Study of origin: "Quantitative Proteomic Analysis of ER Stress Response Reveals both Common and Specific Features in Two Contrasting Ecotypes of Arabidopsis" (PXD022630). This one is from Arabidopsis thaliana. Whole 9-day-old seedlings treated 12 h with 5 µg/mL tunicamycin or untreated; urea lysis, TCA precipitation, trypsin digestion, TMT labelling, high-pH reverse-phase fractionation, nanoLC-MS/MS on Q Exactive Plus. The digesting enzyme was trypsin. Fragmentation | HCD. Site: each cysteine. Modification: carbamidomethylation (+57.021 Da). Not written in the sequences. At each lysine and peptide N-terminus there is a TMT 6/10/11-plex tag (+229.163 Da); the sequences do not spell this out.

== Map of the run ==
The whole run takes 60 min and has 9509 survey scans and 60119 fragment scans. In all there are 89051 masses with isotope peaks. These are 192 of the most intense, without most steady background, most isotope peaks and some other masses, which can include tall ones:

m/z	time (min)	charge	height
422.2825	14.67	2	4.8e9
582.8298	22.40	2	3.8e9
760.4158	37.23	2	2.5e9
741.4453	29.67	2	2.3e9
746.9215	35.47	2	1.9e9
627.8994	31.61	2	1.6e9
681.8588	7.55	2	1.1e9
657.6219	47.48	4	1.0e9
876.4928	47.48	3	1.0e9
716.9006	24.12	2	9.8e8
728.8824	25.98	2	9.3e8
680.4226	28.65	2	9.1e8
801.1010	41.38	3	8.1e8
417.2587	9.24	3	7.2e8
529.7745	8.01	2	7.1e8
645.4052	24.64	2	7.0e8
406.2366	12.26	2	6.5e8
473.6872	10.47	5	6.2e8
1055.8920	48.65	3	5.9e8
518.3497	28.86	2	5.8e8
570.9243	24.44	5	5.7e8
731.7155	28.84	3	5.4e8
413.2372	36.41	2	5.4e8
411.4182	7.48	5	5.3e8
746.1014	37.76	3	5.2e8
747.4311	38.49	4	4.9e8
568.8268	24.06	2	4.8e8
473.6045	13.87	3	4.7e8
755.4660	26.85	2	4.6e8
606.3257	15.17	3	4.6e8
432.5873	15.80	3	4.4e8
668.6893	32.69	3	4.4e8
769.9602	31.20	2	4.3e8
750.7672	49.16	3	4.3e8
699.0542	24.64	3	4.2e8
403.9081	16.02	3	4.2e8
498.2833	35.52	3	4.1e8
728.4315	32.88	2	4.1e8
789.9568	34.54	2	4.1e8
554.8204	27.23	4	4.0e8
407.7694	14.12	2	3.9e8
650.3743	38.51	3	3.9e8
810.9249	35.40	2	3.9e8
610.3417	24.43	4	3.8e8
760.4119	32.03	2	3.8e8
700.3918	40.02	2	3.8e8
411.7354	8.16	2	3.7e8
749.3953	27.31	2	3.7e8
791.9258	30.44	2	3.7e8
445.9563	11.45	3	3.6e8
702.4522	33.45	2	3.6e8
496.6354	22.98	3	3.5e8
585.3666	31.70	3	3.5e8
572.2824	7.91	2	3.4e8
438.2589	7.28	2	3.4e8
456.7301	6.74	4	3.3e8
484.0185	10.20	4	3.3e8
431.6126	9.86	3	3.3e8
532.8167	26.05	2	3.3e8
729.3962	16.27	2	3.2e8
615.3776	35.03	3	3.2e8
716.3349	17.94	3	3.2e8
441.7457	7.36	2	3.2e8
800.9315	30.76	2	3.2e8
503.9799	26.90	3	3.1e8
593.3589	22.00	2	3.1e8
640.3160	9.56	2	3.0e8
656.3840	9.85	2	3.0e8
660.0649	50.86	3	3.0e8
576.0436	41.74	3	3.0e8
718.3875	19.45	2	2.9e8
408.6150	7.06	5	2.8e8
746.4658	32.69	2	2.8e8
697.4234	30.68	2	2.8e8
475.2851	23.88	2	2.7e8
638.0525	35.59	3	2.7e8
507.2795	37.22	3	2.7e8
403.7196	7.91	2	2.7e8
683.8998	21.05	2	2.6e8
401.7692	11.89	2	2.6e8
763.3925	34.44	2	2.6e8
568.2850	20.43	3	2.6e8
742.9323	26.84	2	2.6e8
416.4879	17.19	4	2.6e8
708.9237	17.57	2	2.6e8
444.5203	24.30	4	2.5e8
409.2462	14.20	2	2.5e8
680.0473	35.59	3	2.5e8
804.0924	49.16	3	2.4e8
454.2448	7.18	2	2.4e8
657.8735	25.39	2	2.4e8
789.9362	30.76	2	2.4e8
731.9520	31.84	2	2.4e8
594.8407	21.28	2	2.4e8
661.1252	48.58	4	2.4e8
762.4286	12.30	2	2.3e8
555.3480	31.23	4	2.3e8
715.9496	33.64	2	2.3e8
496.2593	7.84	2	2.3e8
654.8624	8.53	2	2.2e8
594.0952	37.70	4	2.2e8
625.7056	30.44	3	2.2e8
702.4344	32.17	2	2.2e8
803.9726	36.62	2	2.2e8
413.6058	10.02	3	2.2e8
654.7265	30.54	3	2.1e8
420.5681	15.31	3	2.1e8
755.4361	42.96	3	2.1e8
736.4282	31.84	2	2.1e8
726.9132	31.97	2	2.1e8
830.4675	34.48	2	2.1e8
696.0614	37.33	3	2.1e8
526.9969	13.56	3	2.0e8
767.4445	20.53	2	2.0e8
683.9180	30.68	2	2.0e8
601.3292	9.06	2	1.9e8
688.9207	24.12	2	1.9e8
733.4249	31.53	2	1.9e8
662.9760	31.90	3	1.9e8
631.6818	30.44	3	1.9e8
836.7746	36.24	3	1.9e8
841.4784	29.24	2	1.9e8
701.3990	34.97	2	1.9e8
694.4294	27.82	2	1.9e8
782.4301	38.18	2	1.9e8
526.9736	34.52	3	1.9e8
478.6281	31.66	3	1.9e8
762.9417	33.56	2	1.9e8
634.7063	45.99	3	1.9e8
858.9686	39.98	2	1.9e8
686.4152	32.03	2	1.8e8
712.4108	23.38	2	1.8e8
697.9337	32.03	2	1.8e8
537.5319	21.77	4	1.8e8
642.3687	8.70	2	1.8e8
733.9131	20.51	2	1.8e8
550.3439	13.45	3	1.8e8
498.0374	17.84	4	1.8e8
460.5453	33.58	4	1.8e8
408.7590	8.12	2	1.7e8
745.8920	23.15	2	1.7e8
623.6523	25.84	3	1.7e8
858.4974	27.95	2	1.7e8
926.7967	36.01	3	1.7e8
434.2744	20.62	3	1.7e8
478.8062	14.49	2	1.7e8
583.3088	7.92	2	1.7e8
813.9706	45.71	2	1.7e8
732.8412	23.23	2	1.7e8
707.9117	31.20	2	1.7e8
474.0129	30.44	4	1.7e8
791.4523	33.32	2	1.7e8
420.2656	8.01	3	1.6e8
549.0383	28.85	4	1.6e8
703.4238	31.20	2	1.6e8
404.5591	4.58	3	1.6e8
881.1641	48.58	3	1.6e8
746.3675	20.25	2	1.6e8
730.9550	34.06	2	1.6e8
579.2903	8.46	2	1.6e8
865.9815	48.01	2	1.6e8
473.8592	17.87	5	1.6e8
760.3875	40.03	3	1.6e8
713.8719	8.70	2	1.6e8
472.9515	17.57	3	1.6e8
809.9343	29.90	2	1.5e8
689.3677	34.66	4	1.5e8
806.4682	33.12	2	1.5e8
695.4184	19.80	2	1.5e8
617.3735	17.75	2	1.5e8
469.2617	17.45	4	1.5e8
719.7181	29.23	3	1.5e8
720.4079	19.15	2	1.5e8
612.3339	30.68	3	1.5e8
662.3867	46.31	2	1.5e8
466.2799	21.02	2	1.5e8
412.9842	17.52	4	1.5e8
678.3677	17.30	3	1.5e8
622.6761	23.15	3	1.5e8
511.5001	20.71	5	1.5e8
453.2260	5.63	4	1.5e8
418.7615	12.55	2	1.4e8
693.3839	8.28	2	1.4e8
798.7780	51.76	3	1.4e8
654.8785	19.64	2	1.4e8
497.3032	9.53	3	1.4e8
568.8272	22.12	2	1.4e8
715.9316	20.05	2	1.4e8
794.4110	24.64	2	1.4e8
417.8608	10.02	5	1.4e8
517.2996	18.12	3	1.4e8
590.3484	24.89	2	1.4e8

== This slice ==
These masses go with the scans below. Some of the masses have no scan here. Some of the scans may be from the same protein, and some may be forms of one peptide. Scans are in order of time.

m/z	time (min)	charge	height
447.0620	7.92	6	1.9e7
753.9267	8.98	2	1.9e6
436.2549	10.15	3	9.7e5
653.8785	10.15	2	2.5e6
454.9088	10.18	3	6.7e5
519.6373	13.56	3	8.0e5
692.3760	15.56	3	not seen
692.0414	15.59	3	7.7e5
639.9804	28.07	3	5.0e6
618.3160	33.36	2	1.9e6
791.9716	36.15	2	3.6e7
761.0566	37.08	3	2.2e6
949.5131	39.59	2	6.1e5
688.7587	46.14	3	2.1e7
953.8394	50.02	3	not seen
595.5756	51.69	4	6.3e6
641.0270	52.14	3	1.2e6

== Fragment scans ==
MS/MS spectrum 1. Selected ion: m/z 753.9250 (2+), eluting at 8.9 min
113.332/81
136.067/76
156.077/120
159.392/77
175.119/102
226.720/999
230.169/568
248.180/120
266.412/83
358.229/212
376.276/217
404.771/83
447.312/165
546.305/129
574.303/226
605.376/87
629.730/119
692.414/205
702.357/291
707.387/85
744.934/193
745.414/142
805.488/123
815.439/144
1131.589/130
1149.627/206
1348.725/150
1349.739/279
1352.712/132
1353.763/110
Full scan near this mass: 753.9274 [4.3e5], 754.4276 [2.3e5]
Labelled peaks:
mz,ion
230.169,intact tag
358.229,b1
376.276,y1
447.312,y2
546.305,a3
574.303,b3
605.376,y4
692.414,y5
702.357,b4
744.934,precursor-18^2
745.414,precursor-17^2
805.488,y6
815.439,b5
1131.589,b9
1149.627,y9
Likeliest peptide: QSEQLSSAAK, firm

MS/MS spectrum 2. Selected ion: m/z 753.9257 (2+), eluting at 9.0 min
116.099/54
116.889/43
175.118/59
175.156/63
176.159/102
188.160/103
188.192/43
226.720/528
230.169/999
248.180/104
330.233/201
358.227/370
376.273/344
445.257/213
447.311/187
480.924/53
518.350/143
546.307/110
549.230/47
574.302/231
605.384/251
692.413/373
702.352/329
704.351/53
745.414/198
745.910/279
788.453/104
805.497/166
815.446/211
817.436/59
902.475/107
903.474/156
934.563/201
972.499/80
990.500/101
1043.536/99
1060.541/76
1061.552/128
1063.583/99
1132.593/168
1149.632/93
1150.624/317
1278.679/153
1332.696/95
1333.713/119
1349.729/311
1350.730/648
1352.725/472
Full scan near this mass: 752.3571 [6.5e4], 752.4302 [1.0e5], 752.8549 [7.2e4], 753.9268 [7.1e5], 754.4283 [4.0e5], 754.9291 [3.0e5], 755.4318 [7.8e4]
The same precursor as scan 1 and at about the same time. Recurring here: that scan's b4, b5, y1, y2, y4, y5, y6 and y9.
Labelled peaks:
mz,ion
230.169,intact tag
330.233,a1
358.227,b1
376.273,y1
445.257,b2
447.311,y2
518.350,y3
546.307,a3
574.302,b3
605.384,y4
692.413,y5
702.352,b4
745.414,precursor-17^2
745.910,precursor-17^2 isotope
805.497,y6
815.446,b5
902.475,b6
972.499,b7-17
1043.536,b8-17
1060.541,b8
1132.593,y9-17
1149.632,y9
Likeliest peptide: QSEQLSSAAK, firm

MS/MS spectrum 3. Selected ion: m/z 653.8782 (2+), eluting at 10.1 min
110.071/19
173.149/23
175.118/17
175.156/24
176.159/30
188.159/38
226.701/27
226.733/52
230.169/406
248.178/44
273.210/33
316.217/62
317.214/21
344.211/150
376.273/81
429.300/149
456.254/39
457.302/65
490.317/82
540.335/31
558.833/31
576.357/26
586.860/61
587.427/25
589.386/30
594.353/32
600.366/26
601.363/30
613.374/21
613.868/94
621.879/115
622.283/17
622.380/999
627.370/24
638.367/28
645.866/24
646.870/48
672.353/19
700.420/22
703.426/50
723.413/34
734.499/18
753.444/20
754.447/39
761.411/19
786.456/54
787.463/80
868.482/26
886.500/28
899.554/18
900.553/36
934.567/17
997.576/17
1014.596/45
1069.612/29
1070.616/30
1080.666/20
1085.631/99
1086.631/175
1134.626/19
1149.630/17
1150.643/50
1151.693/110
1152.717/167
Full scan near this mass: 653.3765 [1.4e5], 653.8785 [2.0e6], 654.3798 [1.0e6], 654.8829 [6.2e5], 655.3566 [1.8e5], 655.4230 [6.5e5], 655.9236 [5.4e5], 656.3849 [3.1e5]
Labelled peaks:
mz,ion
230.169,intact tag
316.217,a1
344.211,b1
376.273,y1
429.300,a2
490.317,y2
540.335,b3-64
589.386,y3
621.879,precursor-64^2
703.426,y4
753.444,b5-64
786.456,y5-64
899.554,y6-64
Likeliest peptide: NIM[Oxidation]NVNK, good

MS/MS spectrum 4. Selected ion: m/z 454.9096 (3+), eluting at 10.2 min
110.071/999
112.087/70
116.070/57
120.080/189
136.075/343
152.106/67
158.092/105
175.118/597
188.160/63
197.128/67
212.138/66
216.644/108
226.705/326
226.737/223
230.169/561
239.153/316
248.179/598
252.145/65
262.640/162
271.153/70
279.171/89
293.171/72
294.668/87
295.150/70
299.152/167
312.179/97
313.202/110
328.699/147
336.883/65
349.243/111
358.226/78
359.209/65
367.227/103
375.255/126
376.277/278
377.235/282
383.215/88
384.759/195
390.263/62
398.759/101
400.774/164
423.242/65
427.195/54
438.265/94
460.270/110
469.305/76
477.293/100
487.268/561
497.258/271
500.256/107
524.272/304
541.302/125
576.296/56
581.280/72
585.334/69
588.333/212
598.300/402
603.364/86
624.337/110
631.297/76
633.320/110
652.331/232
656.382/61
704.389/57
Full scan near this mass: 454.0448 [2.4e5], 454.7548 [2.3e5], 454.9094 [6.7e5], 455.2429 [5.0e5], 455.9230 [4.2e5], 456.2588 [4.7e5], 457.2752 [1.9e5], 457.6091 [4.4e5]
Labelled peaks:
mz,ion
110.071,imm H
112.087,imm R-17
120.080,imm F
158.092,y1-17
175.118,y1
230.169,intact tag
295.150,y2-17
312.179,y2
349.243,a1
377.235,b1
383.215,y3
460.270,b2-64
497.258,y4
524.272,b2
581.280,y5-17
588.333,b3-64
598.300,y5
624.337,a3
652.331,b3
Likeliest peptide: FM[Oxidation]QLTNAHR, firm

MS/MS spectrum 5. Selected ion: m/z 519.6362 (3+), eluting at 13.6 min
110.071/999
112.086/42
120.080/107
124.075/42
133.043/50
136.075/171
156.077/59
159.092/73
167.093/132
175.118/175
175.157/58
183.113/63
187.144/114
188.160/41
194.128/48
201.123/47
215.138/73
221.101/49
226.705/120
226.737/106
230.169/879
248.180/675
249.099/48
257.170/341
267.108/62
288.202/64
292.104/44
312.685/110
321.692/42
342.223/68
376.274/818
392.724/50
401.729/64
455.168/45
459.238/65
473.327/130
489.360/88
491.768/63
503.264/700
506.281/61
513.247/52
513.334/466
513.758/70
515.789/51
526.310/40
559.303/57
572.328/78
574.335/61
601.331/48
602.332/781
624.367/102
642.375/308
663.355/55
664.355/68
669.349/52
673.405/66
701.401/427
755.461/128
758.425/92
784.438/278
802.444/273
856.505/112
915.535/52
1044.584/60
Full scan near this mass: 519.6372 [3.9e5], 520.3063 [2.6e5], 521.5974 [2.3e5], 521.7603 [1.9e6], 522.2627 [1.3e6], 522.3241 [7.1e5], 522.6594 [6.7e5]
Labelled peaks:
mz,ion
110.071,imm H
183.113,int. VT-18
187.144,int. TI-28
201.123,int. VT
215.138,int. TI
230.169,intact tag
249.099,int. EH-18
257.170,y2^2
267.108,int. EH
312.685,y3-18^2
321.692,y3^2
376.274,y1
503.264,b3
513.334,y2
574.335,a4
602.332,b4
624.367,y3-18
642.375,y3
673.405,a5
701.401,b5
755.461,y4
784.438,b6-18
802.444,b6
856.505,y5
915.535,b7
1044.584,b8
Likeliest peptide: TGDVVTIEHK, firm

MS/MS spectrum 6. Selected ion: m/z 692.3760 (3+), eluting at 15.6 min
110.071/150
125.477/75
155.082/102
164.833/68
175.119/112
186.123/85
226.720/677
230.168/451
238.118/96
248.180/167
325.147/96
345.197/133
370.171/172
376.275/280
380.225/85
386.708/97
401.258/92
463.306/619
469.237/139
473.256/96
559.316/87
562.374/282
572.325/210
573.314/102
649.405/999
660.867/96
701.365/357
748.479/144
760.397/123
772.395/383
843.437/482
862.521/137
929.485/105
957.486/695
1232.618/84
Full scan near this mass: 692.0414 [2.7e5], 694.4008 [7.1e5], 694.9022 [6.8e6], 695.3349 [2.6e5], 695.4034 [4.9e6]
Labelled peaks:
mz,ion
155.082,int. PG
230.168,intact tag
345.197,b1
370.171,int. NPGT
376.275,y1
463.306,y2
469.237,int. PGTNV
473.256,b2
559.316,y9^2
562.374,y3
572.325,b3
649.405,y4
701.365,b4
748.479,y5
772.395,b5
843.437,b6
862.521,y6
929.485,a7
957.486,b7
Likeliest peptide: DQVEAANPGTNVSVSK via the M+1 peak, firm

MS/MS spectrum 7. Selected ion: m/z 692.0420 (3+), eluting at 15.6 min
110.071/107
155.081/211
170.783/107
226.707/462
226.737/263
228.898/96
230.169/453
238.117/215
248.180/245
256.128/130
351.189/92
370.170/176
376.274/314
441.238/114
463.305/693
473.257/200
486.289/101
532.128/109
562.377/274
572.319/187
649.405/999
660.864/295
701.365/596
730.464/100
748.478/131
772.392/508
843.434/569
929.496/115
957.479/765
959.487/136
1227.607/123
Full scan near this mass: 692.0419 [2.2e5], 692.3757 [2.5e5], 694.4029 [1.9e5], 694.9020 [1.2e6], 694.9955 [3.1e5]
Labelled peaks:
mz,ion
155.081,int. PG
230.169,intact tag
238.117,int. PGT-18
256.128,int. PGT
370.170,int. NPGT
376.274,y1
463.305,y2
473.257,b2
562.377,y3
572.319,b3
649.405,y4
701.365,b4
730.464,y5-18
748.478,y5
772.392,b5
843.434,b6
929.496,a7
957.479,b7
Likeliest peptide: DQVEAANPGTNVSVSK, firm

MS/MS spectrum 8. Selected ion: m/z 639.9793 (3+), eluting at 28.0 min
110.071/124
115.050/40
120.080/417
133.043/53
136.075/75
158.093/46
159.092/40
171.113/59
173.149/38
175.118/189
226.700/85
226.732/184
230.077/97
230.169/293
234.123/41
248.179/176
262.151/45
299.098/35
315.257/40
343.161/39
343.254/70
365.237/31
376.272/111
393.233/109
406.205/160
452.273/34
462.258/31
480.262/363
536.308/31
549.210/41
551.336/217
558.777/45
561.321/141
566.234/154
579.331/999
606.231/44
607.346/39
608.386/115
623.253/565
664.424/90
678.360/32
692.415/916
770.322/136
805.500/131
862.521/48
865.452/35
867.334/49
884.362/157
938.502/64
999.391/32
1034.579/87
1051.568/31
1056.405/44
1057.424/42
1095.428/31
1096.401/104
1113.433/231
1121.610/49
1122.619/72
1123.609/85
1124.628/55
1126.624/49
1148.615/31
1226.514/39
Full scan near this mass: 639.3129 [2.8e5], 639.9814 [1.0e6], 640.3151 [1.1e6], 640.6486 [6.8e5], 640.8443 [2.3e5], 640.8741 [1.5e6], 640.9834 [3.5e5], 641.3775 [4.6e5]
Labelled peaks:
mz,ion
115.050,int. GG
120.080,imm F
133.043,imm C(cam)
136.075,imm Y
158.093,y1-17
171.113,int. IG
175.118,y1
230.077,int. DN
230.169,intact tag
262.151,y2
343.161,int. IGGD
365.237,a1
393.233,b1
406.205,y4
452.273,a2
462.258,b2-18
480.262,b2
549.210,y5-17
551.336,a3
561.321,b3-18
566.234,y5
579.331,b3
606.231,y6-17
623.253,y6
664.424,a4
692.415,b4
770.322,y7
805.500,b5
862.521,b6
867.334,y8-17
884.362,y8
999.391,y9
1034.579,b8
1056.405,y10
1057.424,y10 isotope
1095.428,y11-18
1096.401,y11-17
1113.433,y11
1148.615,b9
1226.514,y12
Likeliest peptide: YSVIIGGDNFGCGSSR, firm

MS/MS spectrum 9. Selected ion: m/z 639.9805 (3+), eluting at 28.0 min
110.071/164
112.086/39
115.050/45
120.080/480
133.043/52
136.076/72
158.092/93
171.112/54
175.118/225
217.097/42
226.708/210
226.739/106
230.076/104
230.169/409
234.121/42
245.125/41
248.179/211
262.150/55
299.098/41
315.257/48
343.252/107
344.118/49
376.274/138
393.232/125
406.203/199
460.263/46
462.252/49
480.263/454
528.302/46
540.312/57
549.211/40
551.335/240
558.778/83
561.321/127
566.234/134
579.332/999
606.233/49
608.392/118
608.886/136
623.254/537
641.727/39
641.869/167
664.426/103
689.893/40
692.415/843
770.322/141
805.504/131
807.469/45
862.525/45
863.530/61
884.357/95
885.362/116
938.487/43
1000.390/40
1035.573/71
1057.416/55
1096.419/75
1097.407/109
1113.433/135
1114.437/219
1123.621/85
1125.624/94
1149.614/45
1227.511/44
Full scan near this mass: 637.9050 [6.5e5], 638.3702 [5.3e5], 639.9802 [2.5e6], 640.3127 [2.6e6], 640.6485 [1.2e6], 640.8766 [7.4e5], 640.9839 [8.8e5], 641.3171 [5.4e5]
The same precursor as scan 8 and at about the same time. Recurring here: scan 8's y1, y2, y4, y5, y6, y7, y8 and y11.
Labelled peaks:
mz,ion
112.086,imm R-17
115.050,int. GG
120.080,imm F
133.043,imm C(cam)
136.076,imm Y
158.092,y1-17
171.112,int. IG
175.118,y1
230.076,int. DN
230.169,intact tag
245.125,y2-17
262.150,y2
344.118,int. GGDN
393.232,b1
406.203,y4
462.252,b2-18
480.263,b2
549.211,y5-17
551.335,a3
561.321,b3-18
566.234,y5
579.332,b3
606.233,y6-17
623.254,y6
664.426,a4
692.415,b4
770.322,y7
805.504,b5
862.525,b6
884.357,y8
1113.433,y11
Likeliest peptide: YSVIIGGDNFGCGSSR, firm

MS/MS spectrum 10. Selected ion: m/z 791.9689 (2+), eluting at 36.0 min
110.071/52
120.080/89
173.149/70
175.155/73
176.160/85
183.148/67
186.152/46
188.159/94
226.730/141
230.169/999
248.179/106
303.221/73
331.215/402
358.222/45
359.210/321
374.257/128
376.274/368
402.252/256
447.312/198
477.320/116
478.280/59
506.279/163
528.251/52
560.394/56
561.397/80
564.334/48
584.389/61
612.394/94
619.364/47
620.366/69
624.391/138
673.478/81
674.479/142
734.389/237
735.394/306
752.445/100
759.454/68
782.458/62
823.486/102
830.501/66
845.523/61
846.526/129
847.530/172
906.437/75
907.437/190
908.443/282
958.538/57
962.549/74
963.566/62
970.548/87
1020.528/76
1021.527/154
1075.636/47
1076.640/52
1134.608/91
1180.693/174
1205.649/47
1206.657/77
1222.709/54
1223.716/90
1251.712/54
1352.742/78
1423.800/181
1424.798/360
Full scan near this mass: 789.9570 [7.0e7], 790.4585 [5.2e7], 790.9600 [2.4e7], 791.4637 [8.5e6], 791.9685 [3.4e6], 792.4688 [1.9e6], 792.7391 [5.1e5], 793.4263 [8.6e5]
Labelled peaks:
mz,ion
120.080,imm F
230.169,intact tag
303.221,a1
331.215,b1
374.257,a2
376.274,y1
402.252,b2
477.320,y2
584.389,a4
612.394,b4
624.391,y3
735.394,y4-17
752.445,y4
759.454,b5
782.458,precursor-18^2
823.486,y5
830.501,b6
958.538,b7
970.548,y6
1180.693,y8
1206.657,b9
1251.712,y9
Likeliest peptide: TAPIFAQFTK via the M+1 peak, firm

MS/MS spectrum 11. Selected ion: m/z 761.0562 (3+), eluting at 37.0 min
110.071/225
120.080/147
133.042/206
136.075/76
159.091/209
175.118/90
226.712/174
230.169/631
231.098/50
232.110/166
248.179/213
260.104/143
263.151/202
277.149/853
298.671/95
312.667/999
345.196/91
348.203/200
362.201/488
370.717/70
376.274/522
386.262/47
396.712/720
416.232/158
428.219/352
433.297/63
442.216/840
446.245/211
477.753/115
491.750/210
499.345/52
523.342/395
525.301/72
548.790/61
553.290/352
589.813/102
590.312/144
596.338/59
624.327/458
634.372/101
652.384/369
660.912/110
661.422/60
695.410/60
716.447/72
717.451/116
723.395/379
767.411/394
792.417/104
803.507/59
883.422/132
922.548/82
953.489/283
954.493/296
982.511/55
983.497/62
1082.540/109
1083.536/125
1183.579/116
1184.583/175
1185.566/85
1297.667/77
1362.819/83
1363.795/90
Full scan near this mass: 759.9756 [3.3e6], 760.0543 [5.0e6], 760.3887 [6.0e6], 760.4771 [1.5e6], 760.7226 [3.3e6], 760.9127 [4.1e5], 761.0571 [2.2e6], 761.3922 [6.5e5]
Labelled peaks:
mz,ion
110.071,imm H
120.080,imm F
133.042,imm C(cam)
159.091,imm W
230.169,intact tag
231.098,int. TE
232.110,int. VC-28
260.104,int. VC
277.149,b3^2
312.667,b4^2
345.196,b1
362.201,b5^2
376.274,y1
416.232,b2
442.216,b6^2
491.750,b7^2
523.342,y2
525.301,a3
553.290,b3
589.813,b9-18^2
590.312,b9-18^2 isotope
596.338,a4
624.327,b4
634.372,y3-18
652.384,y3
695.410,a5
723.395,b5
767.411,y4
883.422,b6
953.489,y5
954.493,y5 isotope
1082.540,y6
1083.536,y6 isotope
1183.579,y7
1184.583,y7 isotope
Likeliest peptide: DAHAVCVLTEWDEFK via the M+3 peak, firm

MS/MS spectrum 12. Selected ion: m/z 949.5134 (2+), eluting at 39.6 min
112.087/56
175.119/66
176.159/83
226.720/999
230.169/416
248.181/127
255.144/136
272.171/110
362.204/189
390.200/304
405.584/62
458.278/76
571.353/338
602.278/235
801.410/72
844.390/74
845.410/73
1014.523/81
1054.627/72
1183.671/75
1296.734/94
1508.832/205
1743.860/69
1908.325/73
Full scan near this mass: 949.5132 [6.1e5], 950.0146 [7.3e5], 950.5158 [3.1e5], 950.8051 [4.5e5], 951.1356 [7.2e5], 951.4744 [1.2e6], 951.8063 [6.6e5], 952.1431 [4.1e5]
Labelled peaks:
mz,ion
112.087,imm R-17
175.119,y1
230.169,intact tag
255.144,y2-17
272.171,y2
362.204,a1
390.200,b1
458.278,y4
571.353,y5
602.278,b3
844.390,b5
1014.523,b7
1054.627,y10
1183.671,y11
1296.734,y12
1508.832,y14
Likeliest peptide: CPDIEVAVVDISVPR, firm

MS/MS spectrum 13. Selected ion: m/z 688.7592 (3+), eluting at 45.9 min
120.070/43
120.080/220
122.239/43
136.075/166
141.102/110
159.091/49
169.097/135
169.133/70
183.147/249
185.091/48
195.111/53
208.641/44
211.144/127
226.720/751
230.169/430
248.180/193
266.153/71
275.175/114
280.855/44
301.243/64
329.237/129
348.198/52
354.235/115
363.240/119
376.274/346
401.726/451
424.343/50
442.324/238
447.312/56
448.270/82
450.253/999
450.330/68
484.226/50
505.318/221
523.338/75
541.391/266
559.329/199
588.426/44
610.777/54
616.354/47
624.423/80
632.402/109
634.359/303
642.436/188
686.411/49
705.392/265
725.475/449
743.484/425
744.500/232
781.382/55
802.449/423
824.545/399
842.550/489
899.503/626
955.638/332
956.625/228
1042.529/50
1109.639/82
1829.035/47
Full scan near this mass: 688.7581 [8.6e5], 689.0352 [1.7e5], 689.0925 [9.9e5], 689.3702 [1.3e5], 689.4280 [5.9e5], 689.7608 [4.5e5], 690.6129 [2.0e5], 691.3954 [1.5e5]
Labelled peaks:
mz,ion
141.102,int. PA-28
169.097,int. PA
183.147,int. IP-28
195.111,int. PP
211.144,int. IP
230.169,intact tag
266.153,int. PPA
301.243,a1
329.237,b1
376.274,y1
401.726,y5^2
442.324,b2
450.253,y6^2
505.318,y2
541.391,b3
616.354,y3-18
624.423,b4-18
634.359,y3
642.436,b4
705.392,y4
725.475,b5-18
743.484,b5
744.500,b5 isotope
802.449,y5
824.545,b6-18
842.550,b6
899.503,y6
955.638,b7
956.625,b7 isotope
1109.639,y8
Likeliest peptide: VLVTTVIPLPPAEEK, firm

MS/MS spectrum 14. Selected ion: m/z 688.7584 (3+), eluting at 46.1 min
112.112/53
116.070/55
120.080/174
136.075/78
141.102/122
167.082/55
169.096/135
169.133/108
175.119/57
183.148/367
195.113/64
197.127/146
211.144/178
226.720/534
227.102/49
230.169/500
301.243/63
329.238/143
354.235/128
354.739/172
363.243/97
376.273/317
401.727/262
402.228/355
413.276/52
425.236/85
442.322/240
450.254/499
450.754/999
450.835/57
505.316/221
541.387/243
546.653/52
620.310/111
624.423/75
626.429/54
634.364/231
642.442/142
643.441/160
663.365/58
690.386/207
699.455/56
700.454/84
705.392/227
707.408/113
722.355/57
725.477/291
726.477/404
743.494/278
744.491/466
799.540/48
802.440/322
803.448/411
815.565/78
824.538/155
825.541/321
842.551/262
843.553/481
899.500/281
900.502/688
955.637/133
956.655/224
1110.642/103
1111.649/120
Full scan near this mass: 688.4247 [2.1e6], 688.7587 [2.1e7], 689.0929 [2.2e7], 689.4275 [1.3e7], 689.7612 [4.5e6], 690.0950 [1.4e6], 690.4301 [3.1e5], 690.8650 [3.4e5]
The same precursor as scan 13 and at about the same time. Shared peaks include that scan's y1, y2, y3, y4, y5, y5^2, y6 and y6^2.
Labelled peaks:
mz,ion
230.169,intact tag
301.243,a1
329.238,b1
376.273,y1
401.727,y5^2
442.322,b2
450.254,y6^2
505.316,y2
541.387,b3
624.423,b4-18
634.364,y3
642.442,b4
705.392,y4
725.477,b5-18
743.494,b5
802.440,y5
824.538,b6-18
842.551,b6
899.500,y6
955.637,b7
Likeliest peptide: VLVTTVIPLPPAEEK, firm

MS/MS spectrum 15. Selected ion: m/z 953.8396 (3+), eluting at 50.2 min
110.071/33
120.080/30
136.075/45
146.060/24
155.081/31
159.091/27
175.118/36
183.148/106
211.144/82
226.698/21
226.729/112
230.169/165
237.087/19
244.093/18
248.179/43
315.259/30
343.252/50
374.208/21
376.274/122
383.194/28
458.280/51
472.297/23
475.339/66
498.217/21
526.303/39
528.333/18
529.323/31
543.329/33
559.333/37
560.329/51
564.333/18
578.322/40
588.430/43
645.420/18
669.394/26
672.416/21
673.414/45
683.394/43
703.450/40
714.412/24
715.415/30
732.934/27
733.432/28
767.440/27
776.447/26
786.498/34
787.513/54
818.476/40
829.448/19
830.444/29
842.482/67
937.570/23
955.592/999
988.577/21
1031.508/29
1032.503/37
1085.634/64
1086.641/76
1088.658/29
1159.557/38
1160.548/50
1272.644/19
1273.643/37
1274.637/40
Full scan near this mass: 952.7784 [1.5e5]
Labelled peaks:
mz,ion
136.075,imm Y
159.091,imm W
230.169,intact tag
315.259,a1
343.252,b1
374.208,int. PIY
376.274,y1
383.194,int. PGLD
458.280,b2
475.339,y2
498.217,int. PGLDD
529.323,b3
543.329,y8^2
588.430,y3
703.450,y4
715.415,b4
818.476,y5
829.448,b5
842.482,y13-17^2
988.577,y7
1031.508,b7
1032.503,b7 isotope
1085.634,y8
1086.641,y8 isotope
1159.557,b8
1160.548,b8 isotope
1272.644,b9
Likeliest peptide: IN[Deamidated]AWNSDQLPIYEPGLDDIVK, fair; or INAWN[Deamidated]SDQLPIYEPGLDDIVK, speculative

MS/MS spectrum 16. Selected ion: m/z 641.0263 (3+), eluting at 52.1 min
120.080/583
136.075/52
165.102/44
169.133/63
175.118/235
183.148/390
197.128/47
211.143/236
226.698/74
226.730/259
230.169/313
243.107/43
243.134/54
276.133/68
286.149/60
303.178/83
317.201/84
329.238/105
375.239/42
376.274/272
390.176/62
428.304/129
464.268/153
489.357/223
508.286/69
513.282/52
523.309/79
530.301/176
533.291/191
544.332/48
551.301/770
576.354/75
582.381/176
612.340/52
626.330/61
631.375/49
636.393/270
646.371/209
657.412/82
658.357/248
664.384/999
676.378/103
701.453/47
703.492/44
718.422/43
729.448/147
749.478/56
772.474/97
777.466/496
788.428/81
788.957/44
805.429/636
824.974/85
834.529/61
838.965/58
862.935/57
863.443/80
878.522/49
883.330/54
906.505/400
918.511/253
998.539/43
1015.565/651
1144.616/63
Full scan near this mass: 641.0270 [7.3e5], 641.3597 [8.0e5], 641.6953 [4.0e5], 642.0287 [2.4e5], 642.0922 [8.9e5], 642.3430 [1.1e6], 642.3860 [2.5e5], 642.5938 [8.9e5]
Labelled peaks:
mz,ion
120.080,imm F
175.118,y1
183.148,int. PL-28
211.143,int. PL
230.169,intact tag
243.107,int. QN
243.134,int. LE
276.133,int. FQ
286.149,y2-17
303.178,y2
317.201,b1
390.176,int. FQN
464.268,b2
508.286,y8^2
513.282,y4-17
523.309,a3
530.301,y4
533.291,b3-18
551.301,b3
636.393,a4
646.371,b4-18
658.357,y5
664.384,b4
749.478,a5
777.466,b5
805.429,y6
878.522,a6
906.505,b6
918.511,y7
998.539,y8-17
1015.565,y8
1144.616,y9
Likeliest peptide: SFSILEPLFQNIQR, firm

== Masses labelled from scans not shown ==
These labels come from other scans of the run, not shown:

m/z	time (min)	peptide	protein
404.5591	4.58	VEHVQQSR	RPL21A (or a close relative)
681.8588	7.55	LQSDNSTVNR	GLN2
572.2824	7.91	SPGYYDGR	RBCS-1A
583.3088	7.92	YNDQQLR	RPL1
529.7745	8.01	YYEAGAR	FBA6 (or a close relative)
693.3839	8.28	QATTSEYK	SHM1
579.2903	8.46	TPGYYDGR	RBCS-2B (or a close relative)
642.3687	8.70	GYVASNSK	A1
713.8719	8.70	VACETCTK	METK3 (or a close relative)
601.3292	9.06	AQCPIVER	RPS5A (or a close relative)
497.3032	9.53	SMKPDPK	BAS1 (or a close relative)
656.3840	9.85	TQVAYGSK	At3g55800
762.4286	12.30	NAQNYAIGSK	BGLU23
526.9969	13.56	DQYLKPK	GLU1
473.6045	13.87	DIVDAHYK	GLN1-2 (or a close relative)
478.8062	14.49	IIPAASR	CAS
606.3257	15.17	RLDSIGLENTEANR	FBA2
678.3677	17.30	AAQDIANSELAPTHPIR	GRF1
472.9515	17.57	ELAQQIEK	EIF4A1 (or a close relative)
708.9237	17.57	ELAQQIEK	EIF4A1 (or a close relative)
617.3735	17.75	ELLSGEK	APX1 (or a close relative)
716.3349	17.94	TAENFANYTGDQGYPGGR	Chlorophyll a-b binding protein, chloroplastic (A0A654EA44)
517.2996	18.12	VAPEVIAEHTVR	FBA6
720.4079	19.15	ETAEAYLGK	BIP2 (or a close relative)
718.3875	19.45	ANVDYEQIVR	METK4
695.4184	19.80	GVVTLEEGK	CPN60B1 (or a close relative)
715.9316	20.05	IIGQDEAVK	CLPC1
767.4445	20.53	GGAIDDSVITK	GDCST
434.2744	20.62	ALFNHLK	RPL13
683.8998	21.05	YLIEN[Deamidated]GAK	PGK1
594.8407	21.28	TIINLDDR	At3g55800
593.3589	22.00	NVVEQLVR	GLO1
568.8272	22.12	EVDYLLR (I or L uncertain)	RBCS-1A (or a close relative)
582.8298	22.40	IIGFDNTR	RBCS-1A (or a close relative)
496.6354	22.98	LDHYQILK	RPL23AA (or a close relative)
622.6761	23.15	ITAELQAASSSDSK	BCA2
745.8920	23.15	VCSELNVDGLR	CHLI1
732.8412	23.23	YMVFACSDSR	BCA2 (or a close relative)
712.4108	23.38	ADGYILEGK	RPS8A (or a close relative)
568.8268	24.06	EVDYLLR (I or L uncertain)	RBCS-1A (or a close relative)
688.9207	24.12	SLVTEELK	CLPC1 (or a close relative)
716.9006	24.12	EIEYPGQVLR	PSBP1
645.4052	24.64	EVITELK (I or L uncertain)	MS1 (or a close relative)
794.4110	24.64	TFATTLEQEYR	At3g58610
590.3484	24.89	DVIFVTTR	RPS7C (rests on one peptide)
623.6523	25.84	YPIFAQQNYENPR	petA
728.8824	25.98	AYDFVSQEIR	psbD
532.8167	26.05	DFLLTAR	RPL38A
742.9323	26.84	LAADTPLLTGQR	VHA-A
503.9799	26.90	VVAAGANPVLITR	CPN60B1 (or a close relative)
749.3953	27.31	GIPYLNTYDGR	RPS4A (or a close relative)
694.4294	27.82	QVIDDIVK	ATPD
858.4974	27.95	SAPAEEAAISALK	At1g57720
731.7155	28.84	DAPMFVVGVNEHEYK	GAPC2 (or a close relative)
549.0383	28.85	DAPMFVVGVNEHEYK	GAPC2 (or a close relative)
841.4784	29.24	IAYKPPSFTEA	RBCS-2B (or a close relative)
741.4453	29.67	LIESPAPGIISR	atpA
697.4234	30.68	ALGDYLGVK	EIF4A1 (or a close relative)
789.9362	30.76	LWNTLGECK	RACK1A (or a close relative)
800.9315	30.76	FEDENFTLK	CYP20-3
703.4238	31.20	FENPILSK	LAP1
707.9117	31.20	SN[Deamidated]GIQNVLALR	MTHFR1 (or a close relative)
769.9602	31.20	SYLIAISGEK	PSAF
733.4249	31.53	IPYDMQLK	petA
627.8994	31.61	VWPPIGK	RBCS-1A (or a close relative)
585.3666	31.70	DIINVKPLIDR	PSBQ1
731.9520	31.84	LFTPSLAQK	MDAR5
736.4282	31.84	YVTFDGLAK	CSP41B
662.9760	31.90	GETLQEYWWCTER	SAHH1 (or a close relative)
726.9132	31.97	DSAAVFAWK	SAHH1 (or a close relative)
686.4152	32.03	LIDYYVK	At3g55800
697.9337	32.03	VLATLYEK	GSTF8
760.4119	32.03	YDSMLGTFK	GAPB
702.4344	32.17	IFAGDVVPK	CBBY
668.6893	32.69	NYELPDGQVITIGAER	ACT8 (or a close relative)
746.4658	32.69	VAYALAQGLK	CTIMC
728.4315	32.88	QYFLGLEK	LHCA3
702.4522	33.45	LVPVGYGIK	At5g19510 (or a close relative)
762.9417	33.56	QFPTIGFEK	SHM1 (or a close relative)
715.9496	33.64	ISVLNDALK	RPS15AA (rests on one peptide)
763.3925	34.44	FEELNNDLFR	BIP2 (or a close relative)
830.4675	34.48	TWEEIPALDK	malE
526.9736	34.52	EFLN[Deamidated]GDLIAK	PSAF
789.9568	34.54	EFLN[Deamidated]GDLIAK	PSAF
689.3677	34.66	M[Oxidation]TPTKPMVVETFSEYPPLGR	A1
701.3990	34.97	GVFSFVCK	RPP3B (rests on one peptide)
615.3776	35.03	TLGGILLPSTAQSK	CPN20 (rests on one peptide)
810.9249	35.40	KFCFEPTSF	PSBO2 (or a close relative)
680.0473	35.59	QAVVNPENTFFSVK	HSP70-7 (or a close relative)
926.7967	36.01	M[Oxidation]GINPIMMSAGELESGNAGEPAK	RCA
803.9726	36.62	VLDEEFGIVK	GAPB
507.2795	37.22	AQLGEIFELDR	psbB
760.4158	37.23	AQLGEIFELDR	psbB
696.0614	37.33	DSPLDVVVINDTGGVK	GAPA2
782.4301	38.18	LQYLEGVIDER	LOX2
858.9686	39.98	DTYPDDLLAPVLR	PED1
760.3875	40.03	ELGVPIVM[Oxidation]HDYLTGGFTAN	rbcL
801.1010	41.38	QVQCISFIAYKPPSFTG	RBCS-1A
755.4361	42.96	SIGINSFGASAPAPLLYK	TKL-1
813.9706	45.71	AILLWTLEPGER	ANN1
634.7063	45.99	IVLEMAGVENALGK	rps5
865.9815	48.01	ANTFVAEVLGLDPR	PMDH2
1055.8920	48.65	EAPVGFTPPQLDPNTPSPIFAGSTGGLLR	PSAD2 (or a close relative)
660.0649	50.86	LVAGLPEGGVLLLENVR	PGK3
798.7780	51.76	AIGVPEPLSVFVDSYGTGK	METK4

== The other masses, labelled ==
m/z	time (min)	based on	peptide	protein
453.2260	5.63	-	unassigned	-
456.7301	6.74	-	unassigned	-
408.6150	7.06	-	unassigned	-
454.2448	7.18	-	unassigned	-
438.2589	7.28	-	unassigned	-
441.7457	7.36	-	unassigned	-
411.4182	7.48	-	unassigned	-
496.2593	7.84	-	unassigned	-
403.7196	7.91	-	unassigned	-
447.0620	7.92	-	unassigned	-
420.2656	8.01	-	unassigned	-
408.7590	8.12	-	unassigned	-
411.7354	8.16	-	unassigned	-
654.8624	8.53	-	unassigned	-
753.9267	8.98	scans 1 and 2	QSEQLSSAAK	NOT10
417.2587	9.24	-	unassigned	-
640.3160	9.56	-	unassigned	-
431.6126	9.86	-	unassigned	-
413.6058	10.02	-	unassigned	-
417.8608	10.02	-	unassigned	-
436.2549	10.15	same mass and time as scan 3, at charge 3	NIM[Oxidation]NVNK	UGD4
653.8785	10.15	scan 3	NIM[Oxidation]NVNK	UGD4
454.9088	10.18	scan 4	FM[Oxidation]QLTNAHR	At5g13450
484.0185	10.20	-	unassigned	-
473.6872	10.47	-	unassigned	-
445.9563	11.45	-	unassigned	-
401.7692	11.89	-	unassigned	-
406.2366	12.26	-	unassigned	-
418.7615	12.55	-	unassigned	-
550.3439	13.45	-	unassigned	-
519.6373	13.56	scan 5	TGDVVTIEHK	SSU3
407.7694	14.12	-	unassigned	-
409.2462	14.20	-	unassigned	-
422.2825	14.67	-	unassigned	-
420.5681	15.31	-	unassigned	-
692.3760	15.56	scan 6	DQVEAANPGTNVSVSK via the M+1 peak	NOT10
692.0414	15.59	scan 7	DQVEAANPGTNVSVSK	NOT10
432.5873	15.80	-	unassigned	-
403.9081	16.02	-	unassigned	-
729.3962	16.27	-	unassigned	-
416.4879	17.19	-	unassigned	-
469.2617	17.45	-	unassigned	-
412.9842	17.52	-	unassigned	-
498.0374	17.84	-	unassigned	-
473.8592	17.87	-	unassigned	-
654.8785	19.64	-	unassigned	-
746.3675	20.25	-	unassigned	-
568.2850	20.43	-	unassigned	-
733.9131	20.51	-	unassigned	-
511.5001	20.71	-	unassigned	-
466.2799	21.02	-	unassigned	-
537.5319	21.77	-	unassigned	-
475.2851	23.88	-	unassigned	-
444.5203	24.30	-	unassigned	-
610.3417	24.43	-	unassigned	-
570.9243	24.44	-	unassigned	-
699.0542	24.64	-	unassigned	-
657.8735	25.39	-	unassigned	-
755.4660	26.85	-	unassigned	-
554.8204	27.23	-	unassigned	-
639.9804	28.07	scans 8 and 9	YSVIIGGDNFGCGSSR	SSU3
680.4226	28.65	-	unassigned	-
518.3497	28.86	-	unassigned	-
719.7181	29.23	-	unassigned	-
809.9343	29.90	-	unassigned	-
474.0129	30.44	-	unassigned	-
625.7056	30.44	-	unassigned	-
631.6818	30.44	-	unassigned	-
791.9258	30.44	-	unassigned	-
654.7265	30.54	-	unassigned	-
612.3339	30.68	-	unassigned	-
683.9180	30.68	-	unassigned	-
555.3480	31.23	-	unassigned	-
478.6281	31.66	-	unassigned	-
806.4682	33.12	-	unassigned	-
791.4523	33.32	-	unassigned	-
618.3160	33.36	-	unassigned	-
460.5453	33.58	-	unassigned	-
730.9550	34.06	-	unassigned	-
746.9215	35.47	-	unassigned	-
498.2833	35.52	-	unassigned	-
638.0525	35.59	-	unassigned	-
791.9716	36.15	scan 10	TAPIFAQFTK via the M+1 peak	At5g13450
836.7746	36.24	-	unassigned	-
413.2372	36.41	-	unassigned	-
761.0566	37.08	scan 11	DAHAVCVLTEWDEFK via the M+3 peak	UGD4
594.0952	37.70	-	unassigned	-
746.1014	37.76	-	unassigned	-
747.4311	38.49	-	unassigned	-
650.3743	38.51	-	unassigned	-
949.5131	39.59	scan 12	CPDIEVAVVDISVPR	UGD4
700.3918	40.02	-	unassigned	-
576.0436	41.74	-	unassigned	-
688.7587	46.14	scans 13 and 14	VLVTTVIPLPPAEEK	At5g13450
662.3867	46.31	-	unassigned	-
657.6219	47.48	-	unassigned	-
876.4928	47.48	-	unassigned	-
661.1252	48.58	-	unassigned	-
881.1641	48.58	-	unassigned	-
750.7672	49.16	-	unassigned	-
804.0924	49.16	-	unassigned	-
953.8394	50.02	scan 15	IN[Deamidated]AWNSDQLPIYEPGLDDIVK (site uncertain)	UGD4
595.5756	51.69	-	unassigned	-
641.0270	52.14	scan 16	SFSILEPLFQNIQR	NOT10

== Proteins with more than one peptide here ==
- Scans 1, 2, 6, 7 and 16: 3 peptides of AT5g35440/MOK9_2 (NOT10, Q93ZI7). These scans cover residues 94-119 and 144-157 of its 786 residues.
- Scans 3, 11, 12 and 15: 4 peptides of UDP-glucose 6-dehydrogenase 4 (UGD4, Q9FM01). These scans cover residues 24-59, 412-426 and 448-454 of its 480 residues.
- Scans 4, 10, 13 and 14: 3 peptides of ATP synthase subunit O, mitochondrial (At5g13450, Q96251). These scans cover residues 90-99, 148-156 and 161-175 of its 238 residues.
- Scans 5, 8 and 9: 2 peptides of 3-isopropylmalate dehydratase small subunit 3 (SSU3, Q9LYT7). These scans cover residues 134-149 and 198-207 of its 253 residues.